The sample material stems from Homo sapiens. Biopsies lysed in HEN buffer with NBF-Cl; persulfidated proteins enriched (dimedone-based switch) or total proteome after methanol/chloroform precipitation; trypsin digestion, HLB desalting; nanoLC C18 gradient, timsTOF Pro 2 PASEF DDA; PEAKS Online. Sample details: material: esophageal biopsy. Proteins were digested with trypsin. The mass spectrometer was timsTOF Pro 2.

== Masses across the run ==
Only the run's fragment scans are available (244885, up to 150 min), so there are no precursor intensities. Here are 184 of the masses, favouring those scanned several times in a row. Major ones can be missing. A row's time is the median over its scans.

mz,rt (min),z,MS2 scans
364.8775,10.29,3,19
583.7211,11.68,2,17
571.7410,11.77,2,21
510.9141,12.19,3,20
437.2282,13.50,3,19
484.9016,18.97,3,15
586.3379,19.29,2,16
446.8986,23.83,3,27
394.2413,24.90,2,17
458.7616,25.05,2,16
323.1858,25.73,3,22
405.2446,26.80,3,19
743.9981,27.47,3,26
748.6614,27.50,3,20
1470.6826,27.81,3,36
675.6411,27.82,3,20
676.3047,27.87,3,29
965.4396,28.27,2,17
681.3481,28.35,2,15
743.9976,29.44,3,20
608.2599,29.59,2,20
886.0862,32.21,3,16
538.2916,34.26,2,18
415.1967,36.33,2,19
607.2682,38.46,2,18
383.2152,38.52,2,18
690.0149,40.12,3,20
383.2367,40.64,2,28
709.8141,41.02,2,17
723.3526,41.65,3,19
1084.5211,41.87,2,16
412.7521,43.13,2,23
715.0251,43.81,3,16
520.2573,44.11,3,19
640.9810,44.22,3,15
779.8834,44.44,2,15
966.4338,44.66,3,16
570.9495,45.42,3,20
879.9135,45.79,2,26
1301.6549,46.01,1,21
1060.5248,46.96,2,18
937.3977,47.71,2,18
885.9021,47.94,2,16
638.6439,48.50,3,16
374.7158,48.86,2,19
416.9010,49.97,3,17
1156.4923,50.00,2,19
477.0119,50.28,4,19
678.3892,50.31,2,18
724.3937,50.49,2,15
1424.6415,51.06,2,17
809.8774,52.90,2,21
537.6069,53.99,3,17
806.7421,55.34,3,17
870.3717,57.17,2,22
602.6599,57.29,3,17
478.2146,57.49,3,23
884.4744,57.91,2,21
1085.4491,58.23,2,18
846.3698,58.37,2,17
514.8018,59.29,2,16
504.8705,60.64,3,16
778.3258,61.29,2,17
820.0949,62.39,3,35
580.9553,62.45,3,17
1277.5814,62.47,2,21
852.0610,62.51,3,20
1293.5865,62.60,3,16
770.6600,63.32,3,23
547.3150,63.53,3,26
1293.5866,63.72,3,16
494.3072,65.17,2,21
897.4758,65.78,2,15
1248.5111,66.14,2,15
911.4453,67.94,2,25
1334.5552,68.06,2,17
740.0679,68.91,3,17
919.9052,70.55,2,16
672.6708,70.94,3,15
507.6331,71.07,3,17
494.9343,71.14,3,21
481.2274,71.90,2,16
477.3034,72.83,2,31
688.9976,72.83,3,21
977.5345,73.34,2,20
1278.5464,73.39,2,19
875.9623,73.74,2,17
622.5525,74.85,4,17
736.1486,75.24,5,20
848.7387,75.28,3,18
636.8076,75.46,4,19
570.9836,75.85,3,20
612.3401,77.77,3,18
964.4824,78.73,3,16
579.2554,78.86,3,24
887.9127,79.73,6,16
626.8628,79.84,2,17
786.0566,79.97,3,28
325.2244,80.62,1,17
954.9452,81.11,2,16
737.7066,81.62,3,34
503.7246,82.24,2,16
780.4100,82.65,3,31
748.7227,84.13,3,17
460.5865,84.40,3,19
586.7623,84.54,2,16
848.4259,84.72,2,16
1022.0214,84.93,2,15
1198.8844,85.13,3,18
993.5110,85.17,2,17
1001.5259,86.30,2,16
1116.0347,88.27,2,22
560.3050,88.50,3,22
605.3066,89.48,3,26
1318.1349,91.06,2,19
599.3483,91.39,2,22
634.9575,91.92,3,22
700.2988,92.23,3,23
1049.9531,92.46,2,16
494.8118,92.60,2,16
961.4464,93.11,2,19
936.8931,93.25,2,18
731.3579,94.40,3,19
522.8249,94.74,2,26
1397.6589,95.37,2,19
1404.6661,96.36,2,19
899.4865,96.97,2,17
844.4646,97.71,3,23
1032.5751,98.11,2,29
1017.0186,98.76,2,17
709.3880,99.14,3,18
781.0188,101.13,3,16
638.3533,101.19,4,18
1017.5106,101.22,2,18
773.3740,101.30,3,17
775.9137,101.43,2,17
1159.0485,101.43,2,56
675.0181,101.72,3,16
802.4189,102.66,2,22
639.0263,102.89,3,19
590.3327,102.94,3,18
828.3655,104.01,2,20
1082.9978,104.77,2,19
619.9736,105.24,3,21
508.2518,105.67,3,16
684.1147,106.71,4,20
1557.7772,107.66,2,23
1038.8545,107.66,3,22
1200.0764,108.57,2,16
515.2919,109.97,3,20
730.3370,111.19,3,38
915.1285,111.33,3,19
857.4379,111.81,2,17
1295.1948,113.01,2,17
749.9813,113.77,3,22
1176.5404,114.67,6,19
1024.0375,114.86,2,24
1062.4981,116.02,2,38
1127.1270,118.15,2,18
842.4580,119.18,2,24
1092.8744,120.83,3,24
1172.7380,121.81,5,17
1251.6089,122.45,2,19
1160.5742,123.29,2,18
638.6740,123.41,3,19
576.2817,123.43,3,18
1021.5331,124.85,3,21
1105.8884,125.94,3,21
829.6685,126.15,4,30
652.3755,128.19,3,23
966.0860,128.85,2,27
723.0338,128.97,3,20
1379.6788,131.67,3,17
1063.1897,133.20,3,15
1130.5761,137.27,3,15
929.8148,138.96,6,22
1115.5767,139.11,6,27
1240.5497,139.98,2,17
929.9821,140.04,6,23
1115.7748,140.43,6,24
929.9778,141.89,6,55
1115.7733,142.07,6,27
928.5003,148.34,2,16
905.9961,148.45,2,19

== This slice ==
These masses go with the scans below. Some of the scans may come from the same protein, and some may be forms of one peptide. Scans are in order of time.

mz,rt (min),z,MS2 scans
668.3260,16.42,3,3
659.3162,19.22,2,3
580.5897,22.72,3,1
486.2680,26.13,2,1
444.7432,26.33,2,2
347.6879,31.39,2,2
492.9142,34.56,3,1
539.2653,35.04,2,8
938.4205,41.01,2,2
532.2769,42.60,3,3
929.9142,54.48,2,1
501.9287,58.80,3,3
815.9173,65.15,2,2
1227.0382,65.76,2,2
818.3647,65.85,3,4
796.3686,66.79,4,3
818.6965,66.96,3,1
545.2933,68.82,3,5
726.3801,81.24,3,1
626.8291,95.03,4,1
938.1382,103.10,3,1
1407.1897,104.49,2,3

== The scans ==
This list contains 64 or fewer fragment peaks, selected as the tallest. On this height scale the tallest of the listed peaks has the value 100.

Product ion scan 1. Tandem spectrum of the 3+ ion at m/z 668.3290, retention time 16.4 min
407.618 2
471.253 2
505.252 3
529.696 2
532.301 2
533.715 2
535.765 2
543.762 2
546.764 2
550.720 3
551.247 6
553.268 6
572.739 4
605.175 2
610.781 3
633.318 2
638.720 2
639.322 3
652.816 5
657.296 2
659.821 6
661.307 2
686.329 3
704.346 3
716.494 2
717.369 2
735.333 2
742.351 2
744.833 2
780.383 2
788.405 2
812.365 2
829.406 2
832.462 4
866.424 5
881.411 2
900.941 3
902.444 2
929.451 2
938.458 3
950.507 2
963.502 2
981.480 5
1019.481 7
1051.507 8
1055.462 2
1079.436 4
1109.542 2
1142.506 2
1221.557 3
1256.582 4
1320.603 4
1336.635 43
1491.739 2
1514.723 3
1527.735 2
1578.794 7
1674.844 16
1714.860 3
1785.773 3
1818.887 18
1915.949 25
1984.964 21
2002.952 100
Best match: SPSGPSGSLENGTKADGKDAK 90%
From: Tripartite motif-containing protein 29 (TRIM29, Q14134)
Fragment ions: 633.32 y(6), 639.32 y(20)+++, 657.30 b(8), 704.35 y(7), 717.37 y(14)++, 780.38 y(16)-H2O++, 829.41 y(17)-NH3++, 832.46 y(8), 866.42 y(18)++, 881.41 b(10)-H2O, 900.94 y(19)-H2O++, 1674.84 y(17), 1714.86 y(18)-NH3, 1818.89 y(19), 1915.95 y(20)

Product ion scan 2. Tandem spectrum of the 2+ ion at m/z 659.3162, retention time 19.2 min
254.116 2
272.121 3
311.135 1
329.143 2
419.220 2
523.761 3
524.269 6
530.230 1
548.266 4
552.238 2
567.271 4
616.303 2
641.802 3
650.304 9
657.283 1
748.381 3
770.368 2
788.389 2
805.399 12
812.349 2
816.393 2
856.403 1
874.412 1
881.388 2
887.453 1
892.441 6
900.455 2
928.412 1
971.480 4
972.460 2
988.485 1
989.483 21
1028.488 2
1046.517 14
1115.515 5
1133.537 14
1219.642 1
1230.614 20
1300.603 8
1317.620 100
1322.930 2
Against scan 1, the neutral mass is about 685.35 Da lighter. Recurring here: that scan's b(8). Moved by the same mass, divided by the ion's charge: that scan's y(17) to 989.48 (y(10) here), y(18)++ to 523.76 (y(11)++ here), y(19) to 1133.54 (y(12) here), y(20) to 1230.61 (y(13) here).
Best match: SPSGPSGSLENGTK 99%
From: Tripartite motif-containing protein 29 (TRIM29, Q14134)
Fragment ions: 254.12 b(3)-H2O, 272.12 b(3), 311.14 b(4)-H2O, 329.14 b(4), 419.22 y(4), 523.76 y(11)++, 548.27 y(5), 552.24 b(7)-H2O, 567.27 y(12)++, 650.30 precursor-H2O++, 657.28 b(8), 748.38 y(7), 770.37 b(9), 788.39 y(8)-NH3, 805.40 y(8), 874.41 y(9)-H2O, 881.39 b(10)-H2O, 892.44 y(9), 971.48 y(10)-H2O, 972.46 y(10)-NH3, 989.48 y(10), 1028.49 y(11)-H2O, 1046.52 y(11), 1115.52 y(12)-H2O, 1133.54 y(12), 1230.61 y(13), 1317.62 precursor

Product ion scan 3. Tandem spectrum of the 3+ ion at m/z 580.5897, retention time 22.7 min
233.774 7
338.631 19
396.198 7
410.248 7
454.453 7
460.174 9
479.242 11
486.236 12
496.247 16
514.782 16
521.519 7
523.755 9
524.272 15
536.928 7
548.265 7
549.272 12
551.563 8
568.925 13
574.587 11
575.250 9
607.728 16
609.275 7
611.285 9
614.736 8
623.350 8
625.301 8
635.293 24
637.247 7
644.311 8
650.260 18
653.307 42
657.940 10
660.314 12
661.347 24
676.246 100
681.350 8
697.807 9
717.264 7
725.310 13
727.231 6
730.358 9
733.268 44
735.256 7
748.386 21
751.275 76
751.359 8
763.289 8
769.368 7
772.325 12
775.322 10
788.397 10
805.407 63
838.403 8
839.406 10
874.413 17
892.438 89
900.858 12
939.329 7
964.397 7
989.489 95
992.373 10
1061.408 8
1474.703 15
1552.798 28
Against scan 2, this peptide measures about 422.13 Da heavier. The peaks in common include scan 2's y(5), y(7), y(8), y(9), y(10) and y(11)++. Shifted by that mass: that scan's b(4) to 751.28 (b(7) here).
Best match: DARS(ph)PSGPSGSLENGTK 95%
From: Tripartite motif-containing protein 29 (TRIM29, Q14134)
Fragment ions: 338.63 b(6)-H2O++, 486.24 y(10)-H2O++, 523.76 y(11)++, 548.27 y(5), 574.59 precursor-H2O+++, 653.31 b(7)-H3PO4, 661.35 y(6), 676.25 b(6)-H2O, 697.81 b(15)-H3PO4++, 733.27 b(7)-H2O, 748.39 y(7), 751.28 b(7), 805.41 y(8), 874.41 y(9)-H2O, 892.44 y(9), 989.49 y(10), 992.37 b(10), 1061.41 b(11)-H2O

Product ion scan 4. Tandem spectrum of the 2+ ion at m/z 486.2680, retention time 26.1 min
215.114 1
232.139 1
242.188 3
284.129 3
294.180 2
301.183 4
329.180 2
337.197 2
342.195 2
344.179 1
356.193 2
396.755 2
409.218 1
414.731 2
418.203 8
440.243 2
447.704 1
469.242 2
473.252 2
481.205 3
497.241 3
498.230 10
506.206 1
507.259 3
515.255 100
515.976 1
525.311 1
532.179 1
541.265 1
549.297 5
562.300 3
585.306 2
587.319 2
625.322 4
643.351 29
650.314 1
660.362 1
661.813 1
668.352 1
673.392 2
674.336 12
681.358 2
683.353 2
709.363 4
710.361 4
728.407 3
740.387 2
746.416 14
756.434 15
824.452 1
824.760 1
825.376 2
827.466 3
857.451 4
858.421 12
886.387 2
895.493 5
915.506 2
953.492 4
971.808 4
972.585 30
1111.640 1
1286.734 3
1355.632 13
Best match: GSALKPGEGR 99%
From: Tripartite motif-containing protein 29 (TRIM29, Q14134)
Fragment ions: 215.11 y(2)-NH3, 232.14 y(2), 301.18 a(4), 329.18 b(4), 418.20 y(4), 440.24 b(5)-NH3, 497.24 y(5)-H2O, 498.23 y(5)-NH3, 515.26 y(5), 643.35 y(6), 740.39 b(8), 756.43 y(7), 827.47 y(8)

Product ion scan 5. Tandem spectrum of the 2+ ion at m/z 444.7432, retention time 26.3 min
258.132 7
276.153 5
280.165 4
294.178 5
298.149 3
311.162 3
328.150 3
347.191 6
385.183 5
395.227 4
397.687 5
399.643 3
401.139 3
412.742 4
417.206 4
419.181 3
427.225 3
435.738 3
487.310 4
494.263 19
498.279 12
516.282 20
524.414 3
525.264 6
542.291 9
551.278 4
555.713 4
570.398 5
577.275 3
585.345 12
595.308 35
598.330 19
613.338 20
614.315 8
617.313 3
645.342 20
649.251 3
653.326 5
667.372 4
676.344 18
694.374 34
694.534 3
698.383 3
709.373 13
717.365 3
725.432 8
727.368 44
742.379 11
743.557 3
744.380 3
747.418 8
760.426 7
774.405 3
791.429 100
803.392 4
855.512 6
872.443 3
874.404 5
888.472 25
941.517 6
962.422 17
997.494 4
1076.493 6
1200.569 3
Best match: PPVTFAEK 99%
From: Tripartite motif-containing protein 29 (TRIM29, Q14134)
Fragment ions: 276.15 y(2), 294.18 b(3), 347.19 y(3), 395.23 b(4), 435.74 precursor-H2O++, 494.26 y(4), 516.28 internal PVTFA, 542.29 b(5), 595.31 y(5), 613.34 b(6), 694.37 y(6), 742.38 b(7), 774.41 y(7)-NH3, 791.43 y(7)

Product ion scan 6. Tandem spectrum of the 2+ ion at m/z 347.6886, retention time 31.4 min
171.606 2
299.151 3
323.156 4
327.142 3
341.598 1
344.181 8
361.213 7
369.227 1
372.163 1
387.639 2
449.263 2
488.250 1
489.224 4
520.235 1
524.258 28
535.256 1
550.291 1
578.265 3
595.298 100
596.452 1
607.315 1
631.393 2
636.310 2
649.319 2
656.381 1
Best match: VPAPPDV 30%
From: Inhibitor of nuclear factor kappa-B kinase subunit epsilon (IKBKE, Q14164), if the peptide is right
Fragment ions: 595.30 y(6)

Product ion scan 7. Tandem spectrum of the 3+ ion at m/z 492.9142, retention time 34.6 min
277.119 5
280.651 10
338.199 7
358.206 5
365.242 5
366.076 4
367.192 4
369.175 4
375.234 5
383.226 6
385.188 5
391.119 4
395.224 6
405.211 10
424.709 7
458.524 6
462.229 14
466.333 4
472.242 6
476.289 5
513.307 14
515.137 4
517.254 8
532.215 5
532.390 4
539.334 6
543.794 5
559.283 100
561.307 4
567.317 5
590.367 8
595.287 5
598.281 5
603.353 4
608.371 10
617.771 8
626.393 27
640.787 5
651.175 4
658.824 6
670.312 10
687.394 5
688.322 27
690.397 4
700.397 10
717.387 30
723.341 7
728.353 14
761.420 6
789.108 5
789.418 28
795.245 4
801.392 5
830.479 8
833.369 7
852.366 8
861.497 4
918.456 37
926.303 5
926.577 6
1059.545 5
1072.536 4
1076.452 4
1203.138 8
Best match: KPTVSIM(diox)EPGETR 90%
From: Tripartite motif-containing protein 29 (TRIM29, Q14134)
Fragment ions: 405.21 y(3), 462.23 y(4), 513.31 b(5), 559.28 y(5), 608.37 b(6)-H2O, 626.39 b(6), 670.31 y(6)-H2O, 688.32 y(6), 761.42 a(7), 789.42 b(7), 918.46 b(8), 1072.54 b(10)

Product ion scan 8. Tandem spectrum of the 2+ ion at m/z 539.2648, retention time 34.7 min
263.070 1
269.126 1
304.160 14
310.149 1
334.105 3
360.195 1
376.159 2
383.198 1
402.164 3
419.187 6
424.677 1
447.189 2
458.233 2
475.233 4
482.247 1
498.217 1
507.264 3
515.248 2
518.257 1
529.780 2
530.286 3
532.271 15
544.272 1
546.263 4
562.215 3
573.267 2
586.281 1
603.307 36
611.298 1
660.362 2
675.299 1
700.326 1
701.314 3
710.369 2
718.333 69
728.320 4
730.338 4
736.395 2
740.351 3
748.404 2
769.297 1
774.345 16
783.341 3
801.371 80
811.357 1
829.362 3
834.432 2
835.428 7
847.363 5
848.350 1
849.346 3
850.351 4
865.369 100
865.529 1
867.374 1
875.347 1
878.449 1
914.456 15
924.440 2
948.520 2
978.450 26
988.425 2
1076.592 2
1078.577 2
Best match: VIM(ox)DALDER 99%
From: Tripartite motif-containing protein 29 (TRIM29, Q14134)
Fragment ions: 263.07 internal M(ox)D, 304.16 y(2), 334.11 internal M(ox)DA, 360.20 b(3), 402.16 y(3)-NH3, 419.19 y(3), 424.68 y(7)-NH3++, 447.19 internal IM(ox)DA, 507.26 precursor-CH4SO++, 515.25 y(4)-NH3, 532.27 y(4), 546.26 b(5), 586.28 y(5)-NH3, 603.31 y(5), 700.33 y(6)-H2O, 701.31 y(6)-NH3, 710.37 b(7)-CH4SO, 718.33 y(6), 801.37 y(7)-CH4SO, 847.36 y(7)-H2O, 848.35 y(7)-NH3, 865.37 y(7), 914.46 y(8)-CH4SO, 978.45 y(8)

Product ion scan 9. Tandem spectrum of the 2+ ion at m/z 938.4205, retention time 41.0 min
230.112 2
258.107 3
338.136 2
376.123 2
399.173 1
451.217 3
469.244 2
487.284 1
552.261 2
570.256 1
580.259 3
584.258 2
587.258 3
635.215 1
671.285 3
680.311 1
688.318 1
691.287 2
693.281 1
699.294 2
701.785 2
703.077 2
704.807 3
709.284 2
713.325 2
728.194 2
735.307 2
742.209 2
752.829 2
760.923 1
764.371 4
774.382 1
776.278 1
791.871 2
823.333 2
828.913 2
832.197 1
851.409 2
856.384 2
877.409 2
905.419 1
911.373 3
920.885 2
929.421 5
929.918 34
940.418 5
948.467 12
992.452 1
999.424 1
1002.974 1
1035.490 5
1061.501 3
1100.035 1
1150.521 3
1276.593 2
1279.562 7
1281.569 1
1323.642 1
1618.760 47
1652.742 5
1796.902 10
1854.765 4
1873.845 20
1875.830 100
Best match: QEPLEEDSPSSSSAGLDK 90%
From: Fos-related antigen 2 (FOSL2, P15408)
Fragment ions: 230.11 a(2), 258.11 b(2), 338.14 b(3)-NH3, 451.22 b(4)-NH3, 580.26 b(5)-NH3, 584.26 internal PLEED, 671.29 internal PLEEDS, 704.81 y(14)++, 752.83 y(15)-NH3++, 764.37 y(8), 823.33 b(7)-H2O, 851.41 y(9), 911.37 b(8)-NH3, 929.42 precursor-H2O++, 929.92 precursor-NH3++, 948.47 y(10), 1035.49 y(11), 1150.52 y(12), 1279.56 y(13), 1618.76 y(16), 1875.83 precursor

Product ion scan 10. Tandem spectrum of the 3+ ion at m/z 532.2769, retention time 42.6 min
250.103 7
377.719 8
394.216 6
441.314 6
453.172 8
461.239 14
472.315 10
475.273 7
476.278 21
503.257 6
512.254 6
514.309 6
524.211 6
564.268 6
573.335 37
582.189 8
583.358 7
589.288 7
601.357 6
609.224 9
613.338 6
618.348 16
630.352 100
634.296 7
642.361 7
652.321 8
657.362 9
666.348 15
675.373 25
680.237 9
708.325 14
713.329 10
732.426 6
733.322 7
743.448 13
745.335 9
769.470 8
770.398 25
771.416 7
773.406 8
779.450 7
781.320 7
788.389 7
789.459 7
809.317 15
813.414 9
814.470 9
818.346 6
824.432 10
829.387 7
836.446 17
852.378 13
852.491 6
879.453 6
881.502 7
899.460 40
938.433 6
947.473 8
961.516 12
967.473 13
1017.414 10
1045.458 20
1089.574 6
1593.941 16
Best match: FKQM(ox)TEAIGPSTIR 90%
From: Major vault protein (MVP, Q14764)
Fragment ions: 476.28 y(4), 573.34 y(5), 613.34 y(6)-NH3, 630.35 y(6), 634.30 b(5)-H2O, 652.32 b(5), 743.45 y(7), 788.39 b(7)-CH4SO, 814.47 y(8), 852.38 b(7), 947.47 b(8)-H2O

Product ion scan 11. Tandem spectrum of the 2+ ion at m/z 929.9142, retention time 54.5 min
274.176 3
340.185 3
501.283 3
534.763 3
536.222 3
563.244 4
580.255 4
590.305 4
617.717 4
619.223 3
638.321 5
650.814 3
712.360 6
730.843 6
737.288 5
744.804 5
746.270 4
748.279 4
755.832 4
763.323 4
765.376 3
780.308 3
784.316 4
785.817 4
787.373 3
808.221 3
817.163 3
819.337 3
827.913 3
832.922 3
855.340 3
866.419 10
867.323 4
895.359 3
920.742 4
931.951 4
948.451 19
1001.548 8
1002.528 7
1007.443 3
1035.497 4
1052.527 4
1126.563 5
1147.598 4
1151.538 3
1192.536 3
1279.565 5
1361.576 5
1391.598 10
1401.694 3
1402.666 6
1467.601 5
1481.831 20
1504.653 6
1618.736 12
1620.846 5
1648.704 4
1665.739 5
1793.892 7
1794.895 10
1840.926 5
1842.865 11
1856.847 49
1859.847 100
Relative to scan 9, the neutral mass is about 17.01 Da lighter. Recurring here: scan 9's y(10), y(11), y(13) and y(16).
Best match: (pyro)-QEPLEEDSPSSSSAGLDK 90%
From: Fos-related antigen 2 (FOSL2, P15408)
Fragment ions: 563.24 b(5)-NH3, 580.26 b(5), 590.31 y(6), 948.45 y(10), 1035.50 y(11), 1279.57 y(13), 1391.60 y(14)-NH3, 1467.60 b(15)-NH3, 1504.65 y(15)-NH3, 1618.74 y(16)

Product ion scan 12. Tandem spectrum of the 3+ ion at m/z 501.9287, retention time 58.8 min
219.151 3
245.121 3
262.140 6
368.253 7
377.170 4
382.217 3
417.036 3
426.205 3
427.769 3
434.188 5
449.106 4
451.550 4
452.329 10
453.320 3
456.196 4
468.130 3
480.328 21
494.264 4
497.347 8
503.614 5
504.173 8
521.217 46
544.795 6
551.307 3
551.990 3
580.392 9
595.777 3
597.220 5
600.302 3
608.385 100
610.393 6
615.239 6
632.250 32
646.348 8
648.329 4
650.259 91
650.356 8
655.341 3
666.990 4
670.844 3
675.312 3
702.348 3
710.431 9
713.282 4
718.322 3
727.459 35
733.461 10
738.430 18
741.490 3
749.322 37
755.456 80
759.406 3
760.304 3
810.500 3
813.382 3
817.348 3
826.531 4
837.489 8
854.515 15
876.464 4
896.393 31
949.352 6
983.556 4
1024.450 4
Best match: RPIIQFVESGDDK 99%
From: Tripartite motif-containing protein 29 (TRIM29, Q14134)
Fragment ions: 262.14 y(2), 377.17 y(3), 427.77 b(7)++, 434.19 y(4), 452.33 a(4), 480.33 b(4), 521.22 y(5), 580.39 a(5), 608.39 b(5), 632.25 y(6)-H2O, 650.26 y(6), 727.46 a(6), 738.43 b(6)-NH3, 749.32 y(7), 755.46 b(6), 826.53 a(7), 837.49 b(7)-NH3, 854.52 b(7), 896.39 y(8), 983.56 b(8), 1024.45 y(9)

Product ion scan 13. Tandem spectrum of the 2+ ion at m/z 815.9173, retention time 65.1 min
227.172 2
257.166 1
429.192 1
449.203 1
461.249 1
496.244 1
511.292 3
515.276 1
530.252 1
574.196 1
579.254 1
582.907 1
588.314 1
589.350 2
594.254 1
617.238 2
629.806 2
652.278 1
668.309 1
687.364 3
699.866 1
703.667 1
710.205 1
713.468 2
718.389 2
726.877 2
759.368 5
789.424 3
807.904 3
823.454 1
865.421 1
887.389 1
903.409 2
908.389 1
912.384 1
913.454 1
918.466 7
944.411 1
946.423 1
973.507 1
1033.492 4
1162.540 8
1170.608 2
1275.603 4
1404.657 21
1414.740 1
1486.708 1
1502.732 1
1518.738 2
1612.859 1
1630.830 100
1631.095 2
Best match: IIEIEDEAEKWQK 99%
From: Tripartite motif-containing protein 29 (TRIM29, Q14134)
Fragment ions: 227.17 b(2), 461.25 y(3), 589.35 y(4), 629.81 y(10)-NH3++, 718.39 y(5), 759.37 y(12)++, 789.42 y(6), 913.45 b(8), 918.47 y(7), 1033.49 y(8), 1162.54 y(9), 1170.61 b(10), 1275.60 y(10), 1404.66 y(11), 1630.83 precursor

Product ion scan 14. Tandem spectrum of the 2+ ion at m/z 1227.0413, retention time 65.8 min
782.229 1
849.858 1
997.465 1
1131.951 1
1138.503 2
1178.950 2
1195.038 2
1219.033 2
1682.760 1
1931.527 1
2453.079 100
Best match: YVNNYTNSFGGEWSAPDTM(ox)KR 60%
From: Tripartite motif-containing protein 29 (TRIM29, Q14134), if the peptide is right
Fragment ions: 1195.04 precursor-CH4SO++, 2453.08 precursor

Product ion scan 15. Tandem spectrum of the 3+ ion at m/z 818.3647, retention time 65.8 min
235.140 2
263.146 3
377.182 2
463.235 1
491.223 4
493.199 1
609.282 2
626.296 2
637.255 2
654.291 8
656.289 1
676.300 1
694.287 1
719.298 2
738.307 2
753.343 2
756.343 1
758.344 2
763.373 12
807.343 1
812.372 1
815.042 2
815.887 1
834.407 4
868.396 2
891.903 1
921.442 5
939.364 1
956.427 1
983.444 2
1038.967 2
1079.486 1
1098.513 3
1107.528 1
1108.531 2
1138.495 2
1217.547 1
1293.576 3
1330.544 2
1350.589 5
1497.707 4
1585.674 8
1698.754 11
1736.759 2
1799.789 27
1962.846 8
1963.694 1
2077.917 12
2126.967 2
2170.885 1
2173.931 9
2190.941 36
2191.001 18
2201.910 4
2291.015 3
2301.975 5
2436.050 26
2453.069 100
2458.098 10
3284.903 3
Best match: YVNNYTNSFGGEWSAPDTM(ox)KR 99%
From: Tripartite motif-containing protein 29 (TRIM29, Q14134)
Fragment ions: 235.14 a(2), 377.18 b(3), 491.22 b(4), 493.20 internal NNYT, 637.26 b(5)-NH3, 654.29 b(5), 738.31 b(6)-NH3, 763.37 y(6), 812.37 precursor-H2O+++, 834.41 y(7), 891.90 y(16)-NH3++, 921.44 y(8), 956.43 b(8), 1038.97 y(18)++, 1107.53 y(9), 1108.53 y(9) isotope, 1293.58 y(11), 1350.59 y(12), 1497.71 y(13), 1698.75 y(15), 1799.79 y(16), 1962.85 y(17), 2173.93 y(19)-NH3, 2190.94 y(19), 2453.07 precursor

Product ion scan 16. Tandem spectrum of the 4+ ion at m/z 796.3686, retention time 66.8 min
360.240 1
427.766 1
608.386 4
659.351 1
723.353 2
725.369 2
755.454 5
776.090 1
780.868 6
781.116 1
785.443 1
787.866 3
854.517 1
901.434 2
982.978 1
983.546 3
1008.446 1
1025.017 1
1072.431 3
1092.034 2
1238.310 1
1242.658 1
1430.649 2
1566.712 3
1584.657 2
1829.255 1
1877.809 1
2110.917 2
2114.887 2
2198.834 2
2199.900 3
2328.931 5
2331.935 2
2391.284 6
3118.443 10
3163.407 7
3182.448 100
Compared with scan 12, this peptide measures about 1678.68 Da heavier. Shared peaks include that scan's b(5), b(6), b(7) and b(7)++. Shifted by that mass: scan 12's y(5) to 2199.90 (y(19) here), y(6) to 2328.93 (y(20) here).
Best match: RPIIQFVESGDDKNSNYFSM(ox)DSM(ox)EGKR 90%
From: Tripartite motif-containing protein 29 (TRIM29, Q14134)
Fragment ions: 360.24 y(3), 427.77 b(7)++, 608.39 b(5), 659.35 y(6)-CH4SO, 723.35 y(6), 755.45 b(6), 854.52 b(7), 1008.45 y(9)-CH4SO, 1072.43 y(9), 1242.66 b(11), 2199.90 y(19), 2328.93 y(20), 3182.45 precursor

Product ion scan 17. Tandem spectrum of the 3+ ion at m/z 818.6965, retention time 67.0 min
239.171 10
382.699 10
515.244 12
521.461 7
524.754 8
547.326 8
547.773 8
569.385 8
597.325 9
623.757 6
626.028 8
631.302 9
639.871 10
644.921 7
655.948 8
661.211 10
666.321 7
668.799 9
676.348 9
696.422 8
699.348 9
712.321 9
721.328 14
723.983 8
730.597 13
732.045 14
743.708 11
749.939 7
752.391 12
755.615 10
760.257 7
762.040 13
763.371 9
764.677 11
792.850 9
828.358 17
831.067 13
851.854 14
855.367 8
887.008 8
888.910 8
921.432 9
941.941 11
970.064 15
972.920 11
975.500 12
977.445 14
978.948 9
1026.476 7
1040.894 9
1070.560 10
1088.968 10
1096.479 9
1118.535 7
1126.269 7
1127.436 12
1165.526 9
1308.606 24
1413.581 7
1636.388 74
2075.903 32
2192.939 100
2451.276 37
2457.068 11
Best match: YVNNYTNSFGGEWSAPDTM(ox)KR with an M+1 precursor 30%; alternatively YVNN(deam)YTNSFGGEWSAPDTM(ox)KR 10%; alternatively YVN(deam)NYTNSFGGEWSAPDTM(ox)KR 10%; alternatively YVNNYTN(deam)SFGGEWSAPDTM(ox)KR 10%
From: Tripartite motif-containing protein 29 (TRIM29, Q14134), if the peptide is right
Fragment ions for the leading candidate: 666.32 y(5), 763.37 y(6), 792.85 y(14)++, 921.43 y(8), 972.92 y(17)-H2O++

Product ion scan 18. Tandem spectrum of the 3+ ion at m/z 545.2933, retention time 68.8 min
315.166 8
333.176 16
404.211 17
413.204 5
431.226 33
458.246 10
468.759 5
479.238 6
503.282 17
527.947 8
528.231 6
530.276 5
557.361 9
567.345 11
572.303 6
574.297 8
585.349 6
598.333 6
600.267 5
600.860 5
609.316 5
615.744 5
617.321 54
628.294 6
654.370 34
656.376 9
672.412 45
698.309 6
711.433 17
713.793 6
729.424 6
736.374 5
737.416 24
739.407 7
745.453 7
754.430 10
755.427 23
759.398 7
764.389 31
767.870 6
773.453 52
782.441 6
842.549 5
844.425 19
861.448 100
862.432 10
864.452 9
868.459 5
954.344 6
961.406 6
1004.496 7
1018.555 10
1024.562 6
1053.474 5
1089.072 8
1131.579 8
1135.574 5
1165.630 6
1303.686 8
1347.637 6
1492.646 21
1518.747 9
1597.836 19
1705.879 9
Best match: KLTIESTPFNVAEGK 99%
From: Cell adhesion molecule CEACAM5 (CEACAM5, P06731) (or a close relative)
Fragment ions: 315.17 y(3)-H2O, 333.18 y(3), 404.21 y(4), 431.23 y(8)++, 503.28 y(5), 557.36 a(5), 567.35 b(5)-H2O, 585.35 b(5), 617.32 y(6), 654.37 b(6)-H2O, 755.43 b(7)-H2O, 764.39 y(7), 773.45 b(7), 844.43 y(8)-NH3, 861.45 y(8)

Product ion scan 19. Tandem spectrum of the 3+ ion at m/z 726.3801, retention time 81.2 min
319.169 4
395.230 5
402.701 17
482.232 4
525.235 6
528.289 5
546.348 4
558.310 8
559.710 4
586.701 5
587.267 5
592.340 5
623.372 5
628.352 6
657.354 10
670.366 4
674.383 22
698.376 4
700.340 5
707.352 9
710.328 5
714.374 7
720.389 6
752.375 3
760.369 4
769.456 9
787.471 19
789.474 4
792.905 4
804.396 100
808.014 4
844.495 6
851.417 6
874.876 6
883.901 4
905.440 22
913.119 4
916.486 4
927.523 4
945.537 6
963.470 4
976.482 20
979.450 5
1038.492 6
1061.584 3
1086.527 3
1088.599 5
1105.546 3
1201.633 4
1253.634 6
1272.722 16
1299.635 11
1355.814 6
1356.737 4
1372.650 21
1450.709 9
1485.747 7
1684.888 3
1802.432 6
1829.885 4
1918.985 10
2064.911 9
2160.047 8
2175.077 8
Best match: QIIGYVIGTQQATPGPAYSGR 99%
From: Cell adhesion molecule CEACAM5 (CEACAM5, P06731)
Fragment ions: 319.17 y(3), 395.23 b(4)-NH3, 402.70 y(8)++, 482.23 y(4), 657.35 b(6)-NH3, 674.38 b(6), 707.35 y(7), 752.38 y(15)++, 769.46 b(7)-H2O, 787.47 b(7), 792.91 y(16)-H2O++, 804.40 y(8), 844.50 b(8), 905.44 y(9), 927.52 b(9)-H2O, 945.54 b(9), 976.48 y(10), 1086.53 y(11)-H2O, 1201.63 b(11), 1372.65 y(14)-H2O, 1485.75 y(15)-H2O, 1918.99 y(19)-NH3

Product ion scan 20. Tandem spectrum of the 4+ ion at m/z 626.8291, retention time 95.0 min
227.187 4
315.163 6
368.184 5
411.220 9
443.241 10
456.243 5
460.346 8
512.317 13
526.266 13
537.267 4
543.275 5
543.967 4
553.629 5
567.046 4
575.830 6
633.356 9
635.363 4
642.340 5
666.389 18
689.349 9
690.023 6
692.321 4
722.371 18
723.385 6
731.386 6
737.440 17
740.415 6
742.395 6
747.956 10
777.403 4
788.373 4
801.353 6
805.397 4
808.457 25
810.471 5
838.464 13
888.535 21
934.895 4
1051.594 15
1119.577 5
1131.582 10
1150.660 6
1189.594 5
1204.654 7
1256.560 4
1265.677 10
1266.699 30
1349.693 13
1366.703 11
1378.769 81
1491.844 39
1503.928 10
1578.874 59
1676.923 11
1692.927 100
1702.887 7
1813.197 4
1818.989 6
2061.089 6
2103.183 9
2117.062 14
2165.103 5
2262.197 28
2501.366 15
Best match: ELPPGVEELLNKGQDPLADRGEK 60%
From: Major vault protein (MVP, Q14764), if the peptide is right
Fragment ions: 315.16 y(3)-H2O, 443.24 y(8)++, 690.02 y(19)+++, 722.37 b(7), 1131.58 y(21)++, 2165.10 y(20)
Another precursor seems to contribute: ALNSIIDVYHKYSLIK, charge 3, m/z 626.35; its peaks: 1051.59 y(8), 1150.66 y(9), 1265.68 y(10), 1378.77 y(11), 1491.84 y(12), 1578.87 y(13), 1692.93 y(14)

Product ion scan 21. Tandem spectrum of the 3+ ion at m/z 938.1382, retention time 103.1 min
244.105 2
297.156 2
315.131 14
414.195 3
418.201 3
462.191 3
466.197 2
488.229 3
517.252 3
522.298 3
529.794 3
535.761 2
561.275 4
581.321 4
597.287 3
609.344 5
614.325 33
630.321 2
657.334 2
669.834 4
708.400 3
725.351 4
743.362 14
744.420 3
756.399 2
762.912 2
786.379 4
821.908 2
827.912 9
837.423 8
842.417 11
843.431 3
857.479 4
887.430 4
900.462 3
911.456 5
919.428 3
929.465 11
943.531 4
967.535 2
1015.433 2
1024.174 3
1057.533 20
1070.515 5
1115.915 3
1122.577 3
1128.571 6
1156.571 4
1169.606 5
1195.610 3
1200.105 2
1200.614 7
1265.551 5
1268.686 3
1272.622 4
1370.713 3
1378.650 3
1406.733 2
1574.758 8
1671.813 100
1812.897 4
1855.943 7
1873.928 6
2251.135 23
Best match: DQAVFPQNGLVVSSVDVQSVEPVDQR 99%
From: Major vault protein (MVP, Q14764)
Fragment ions: 315.13 b(3), 414.20 b(4), 418.20 y(3), 561.28 b(5), 614.33 y(5), 725.35 y(6)-H2O, 743.36 y(6), 786.38 b(7), 911.46 y(8)-H2O, 929.47 y(8), 1057.53 y(9), 1070.52 b(10), 1169.61 b(11), 1200.11 y(22)++, 1268.69 b(12), 1370.71 y(12), 1855.94 y(17)

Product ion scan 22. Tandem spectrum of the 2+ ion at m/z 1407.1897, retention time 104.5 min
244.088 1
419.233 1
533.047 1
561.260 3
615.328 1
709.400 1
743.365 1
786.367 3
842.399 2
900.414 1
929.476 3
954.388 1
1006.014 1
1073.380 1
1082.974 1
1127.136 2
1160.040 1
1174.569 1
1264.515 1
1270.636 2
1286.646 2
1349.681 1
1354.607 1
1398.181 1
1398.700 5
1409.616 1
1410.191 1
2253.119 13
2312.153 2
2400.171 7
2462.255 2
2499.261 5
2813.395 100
Best match: DQAVFPQNGLVVSSVDVQ(deam)SVEPVDQR 45%; alternatively DQAVFPQN(deam)GLVVSSVDVQSVEPVDQR 30%
From: Major vault protein (MVP, Q14764), if the peptide is right
Fragment ions for the leading candidate: 244.09 b(2), 561.26 b(5), 743.37 y(6), 786.37 b(7), 900.41 b(8), 929.48 y(8), 1006.01 y(19)-NH3++, 1349.68 y(25)++, 1398.18 precursor-H2O++, 1398.70 precursor-NH3++, 2253.12 y(21), 2400.17 y(22), 2499.26 y(23)

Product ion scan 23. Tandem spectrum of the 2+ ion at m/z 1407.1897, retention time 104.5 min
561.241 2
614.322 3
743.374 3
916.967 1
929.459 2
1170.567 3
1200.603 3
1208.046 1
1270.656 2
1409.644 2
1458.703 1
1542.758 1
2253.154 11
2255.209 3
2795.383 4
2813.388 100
Compared with scan 21, this peptide measures about 0.97 Da heavier. Recurring here: that scan's y(5), y(6) and y(8). Moved by the same mass, divided by the ion's charge: scan 21's b(11) to 1170.57, y(22)++ to 1200.60.
Best match: DQAVFPQN(deam)GLVVSSVDVQSVEPVDQR 75%; alternatively DQAVFPQ(deam)NGLVVSSVDVQSVEPVDQR 5%
From: Major vault protein (MVP, Q14764), if the peptide is right
Fragment ions for the leading candidate: 614.32 y(5), 743.37 y(6), 929.46 y(8), 1170.57 b(11), 1200.60 y(22)++, 1542.76 b(15), 2253.15 y(21), 2813.39 precursor

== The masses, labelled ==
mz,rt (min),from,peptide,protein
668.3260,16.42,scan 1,SPSGPSGSLENGTKADGKDAK,TRIM29
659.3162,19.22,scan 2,SPSGPSGSLENGTK,TRIM29
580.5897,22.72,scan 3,DARS(ph)PSGPSGSLENGTK,TRIM29
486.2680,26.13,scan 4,GSALKPGEGR,TRIM29
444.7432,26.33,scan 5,PPVTFAEK,TRIM29
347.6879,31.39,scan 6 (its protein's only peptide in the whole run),VPAPPDV (only a guess),"IKBKE, if the peptide is right (rests on one peptide)"
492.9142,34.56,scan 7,KPTVSIM(diox)EPGETR,TRIM29
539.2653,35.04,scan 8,VIM(ox)DALDER,TRIM29
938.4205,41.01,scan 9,QEPLEEDSPSSSSAGLDK,FOSL2
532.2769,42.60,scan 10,FKQM(ox)TEAIGPSTIR,MVP
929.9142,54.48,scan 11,(pyro)-QEPLEEDSPSSSSAGLDK,FOSL2
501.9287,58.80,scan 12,RPIIQFVESGDDK,TRIM29
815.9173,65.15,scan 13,IIEIEDEAEKWQK,TRIM29
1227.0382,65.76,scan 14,YVNNYTNSFGGEWSAPDTM(ox)KR (uncertain),"TRIM29, if the peptide is right"
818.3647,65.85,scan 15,YVNNYTNSFGGEWSAPDTM(ox)KR,TRIM29
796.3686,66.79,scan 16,RPIIQFVESGDDKNSNYFSM(ox)DSM(ox)EGKR,TRIM29
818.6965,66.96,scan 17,YVNNYTNSFGGEWSAPDTM(ox)KR with an M+1 precursor (only a guess),"TRIM29, if the peptide is right"
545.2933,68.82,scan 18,KLTIESTPFNVAEGK,CEACAM5 (or a close relative)
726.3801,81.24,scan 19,QIIGYVIGTQQATPGPAYSGR,CEACAM5
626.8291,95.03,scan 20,ELPPGVEELLNKGQDPLADRGEK (uncertain),"MVP, if the peptide is right"
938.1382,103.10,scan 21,DQAVFPQNGLVVSSVDVQSVEPVDQR,MVP
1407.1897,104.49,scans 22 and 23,DQAVFPQN(deam)GLVVSSVDVQSVEPVDQR (uncertain),"MVP, if the peptide is right"

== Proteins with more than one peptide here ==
- Scans 1, 2, 3, 4, 5, 7, 8, 12, 13, 15 and 16: 11 peptides of Tripartite motif-containing protein 29 (TRIM29, Q14134). These scans cover residues 18-41, 57-66, 77-103, 117-124, 137-149, 282-294, 345-353 and 450-470 of its 588 residues. Scans 14 and 17 may belong here too.
- Scans 10 and 21: 2 peptides of Major vault protein (MVP, Q14764). These scans cover residues 624-649 and 795-808 of its 893 residues. Scans 20, 22 and 23 may belong here too.
- Scans 18 and 19: 2 peptides of Cell adhesion molecule CEACAM5 (CEACAM5, P06731). These scans cover residues 35-49 and 78-98 of its 702 residues. 1 of the peptides could also come from a close relative.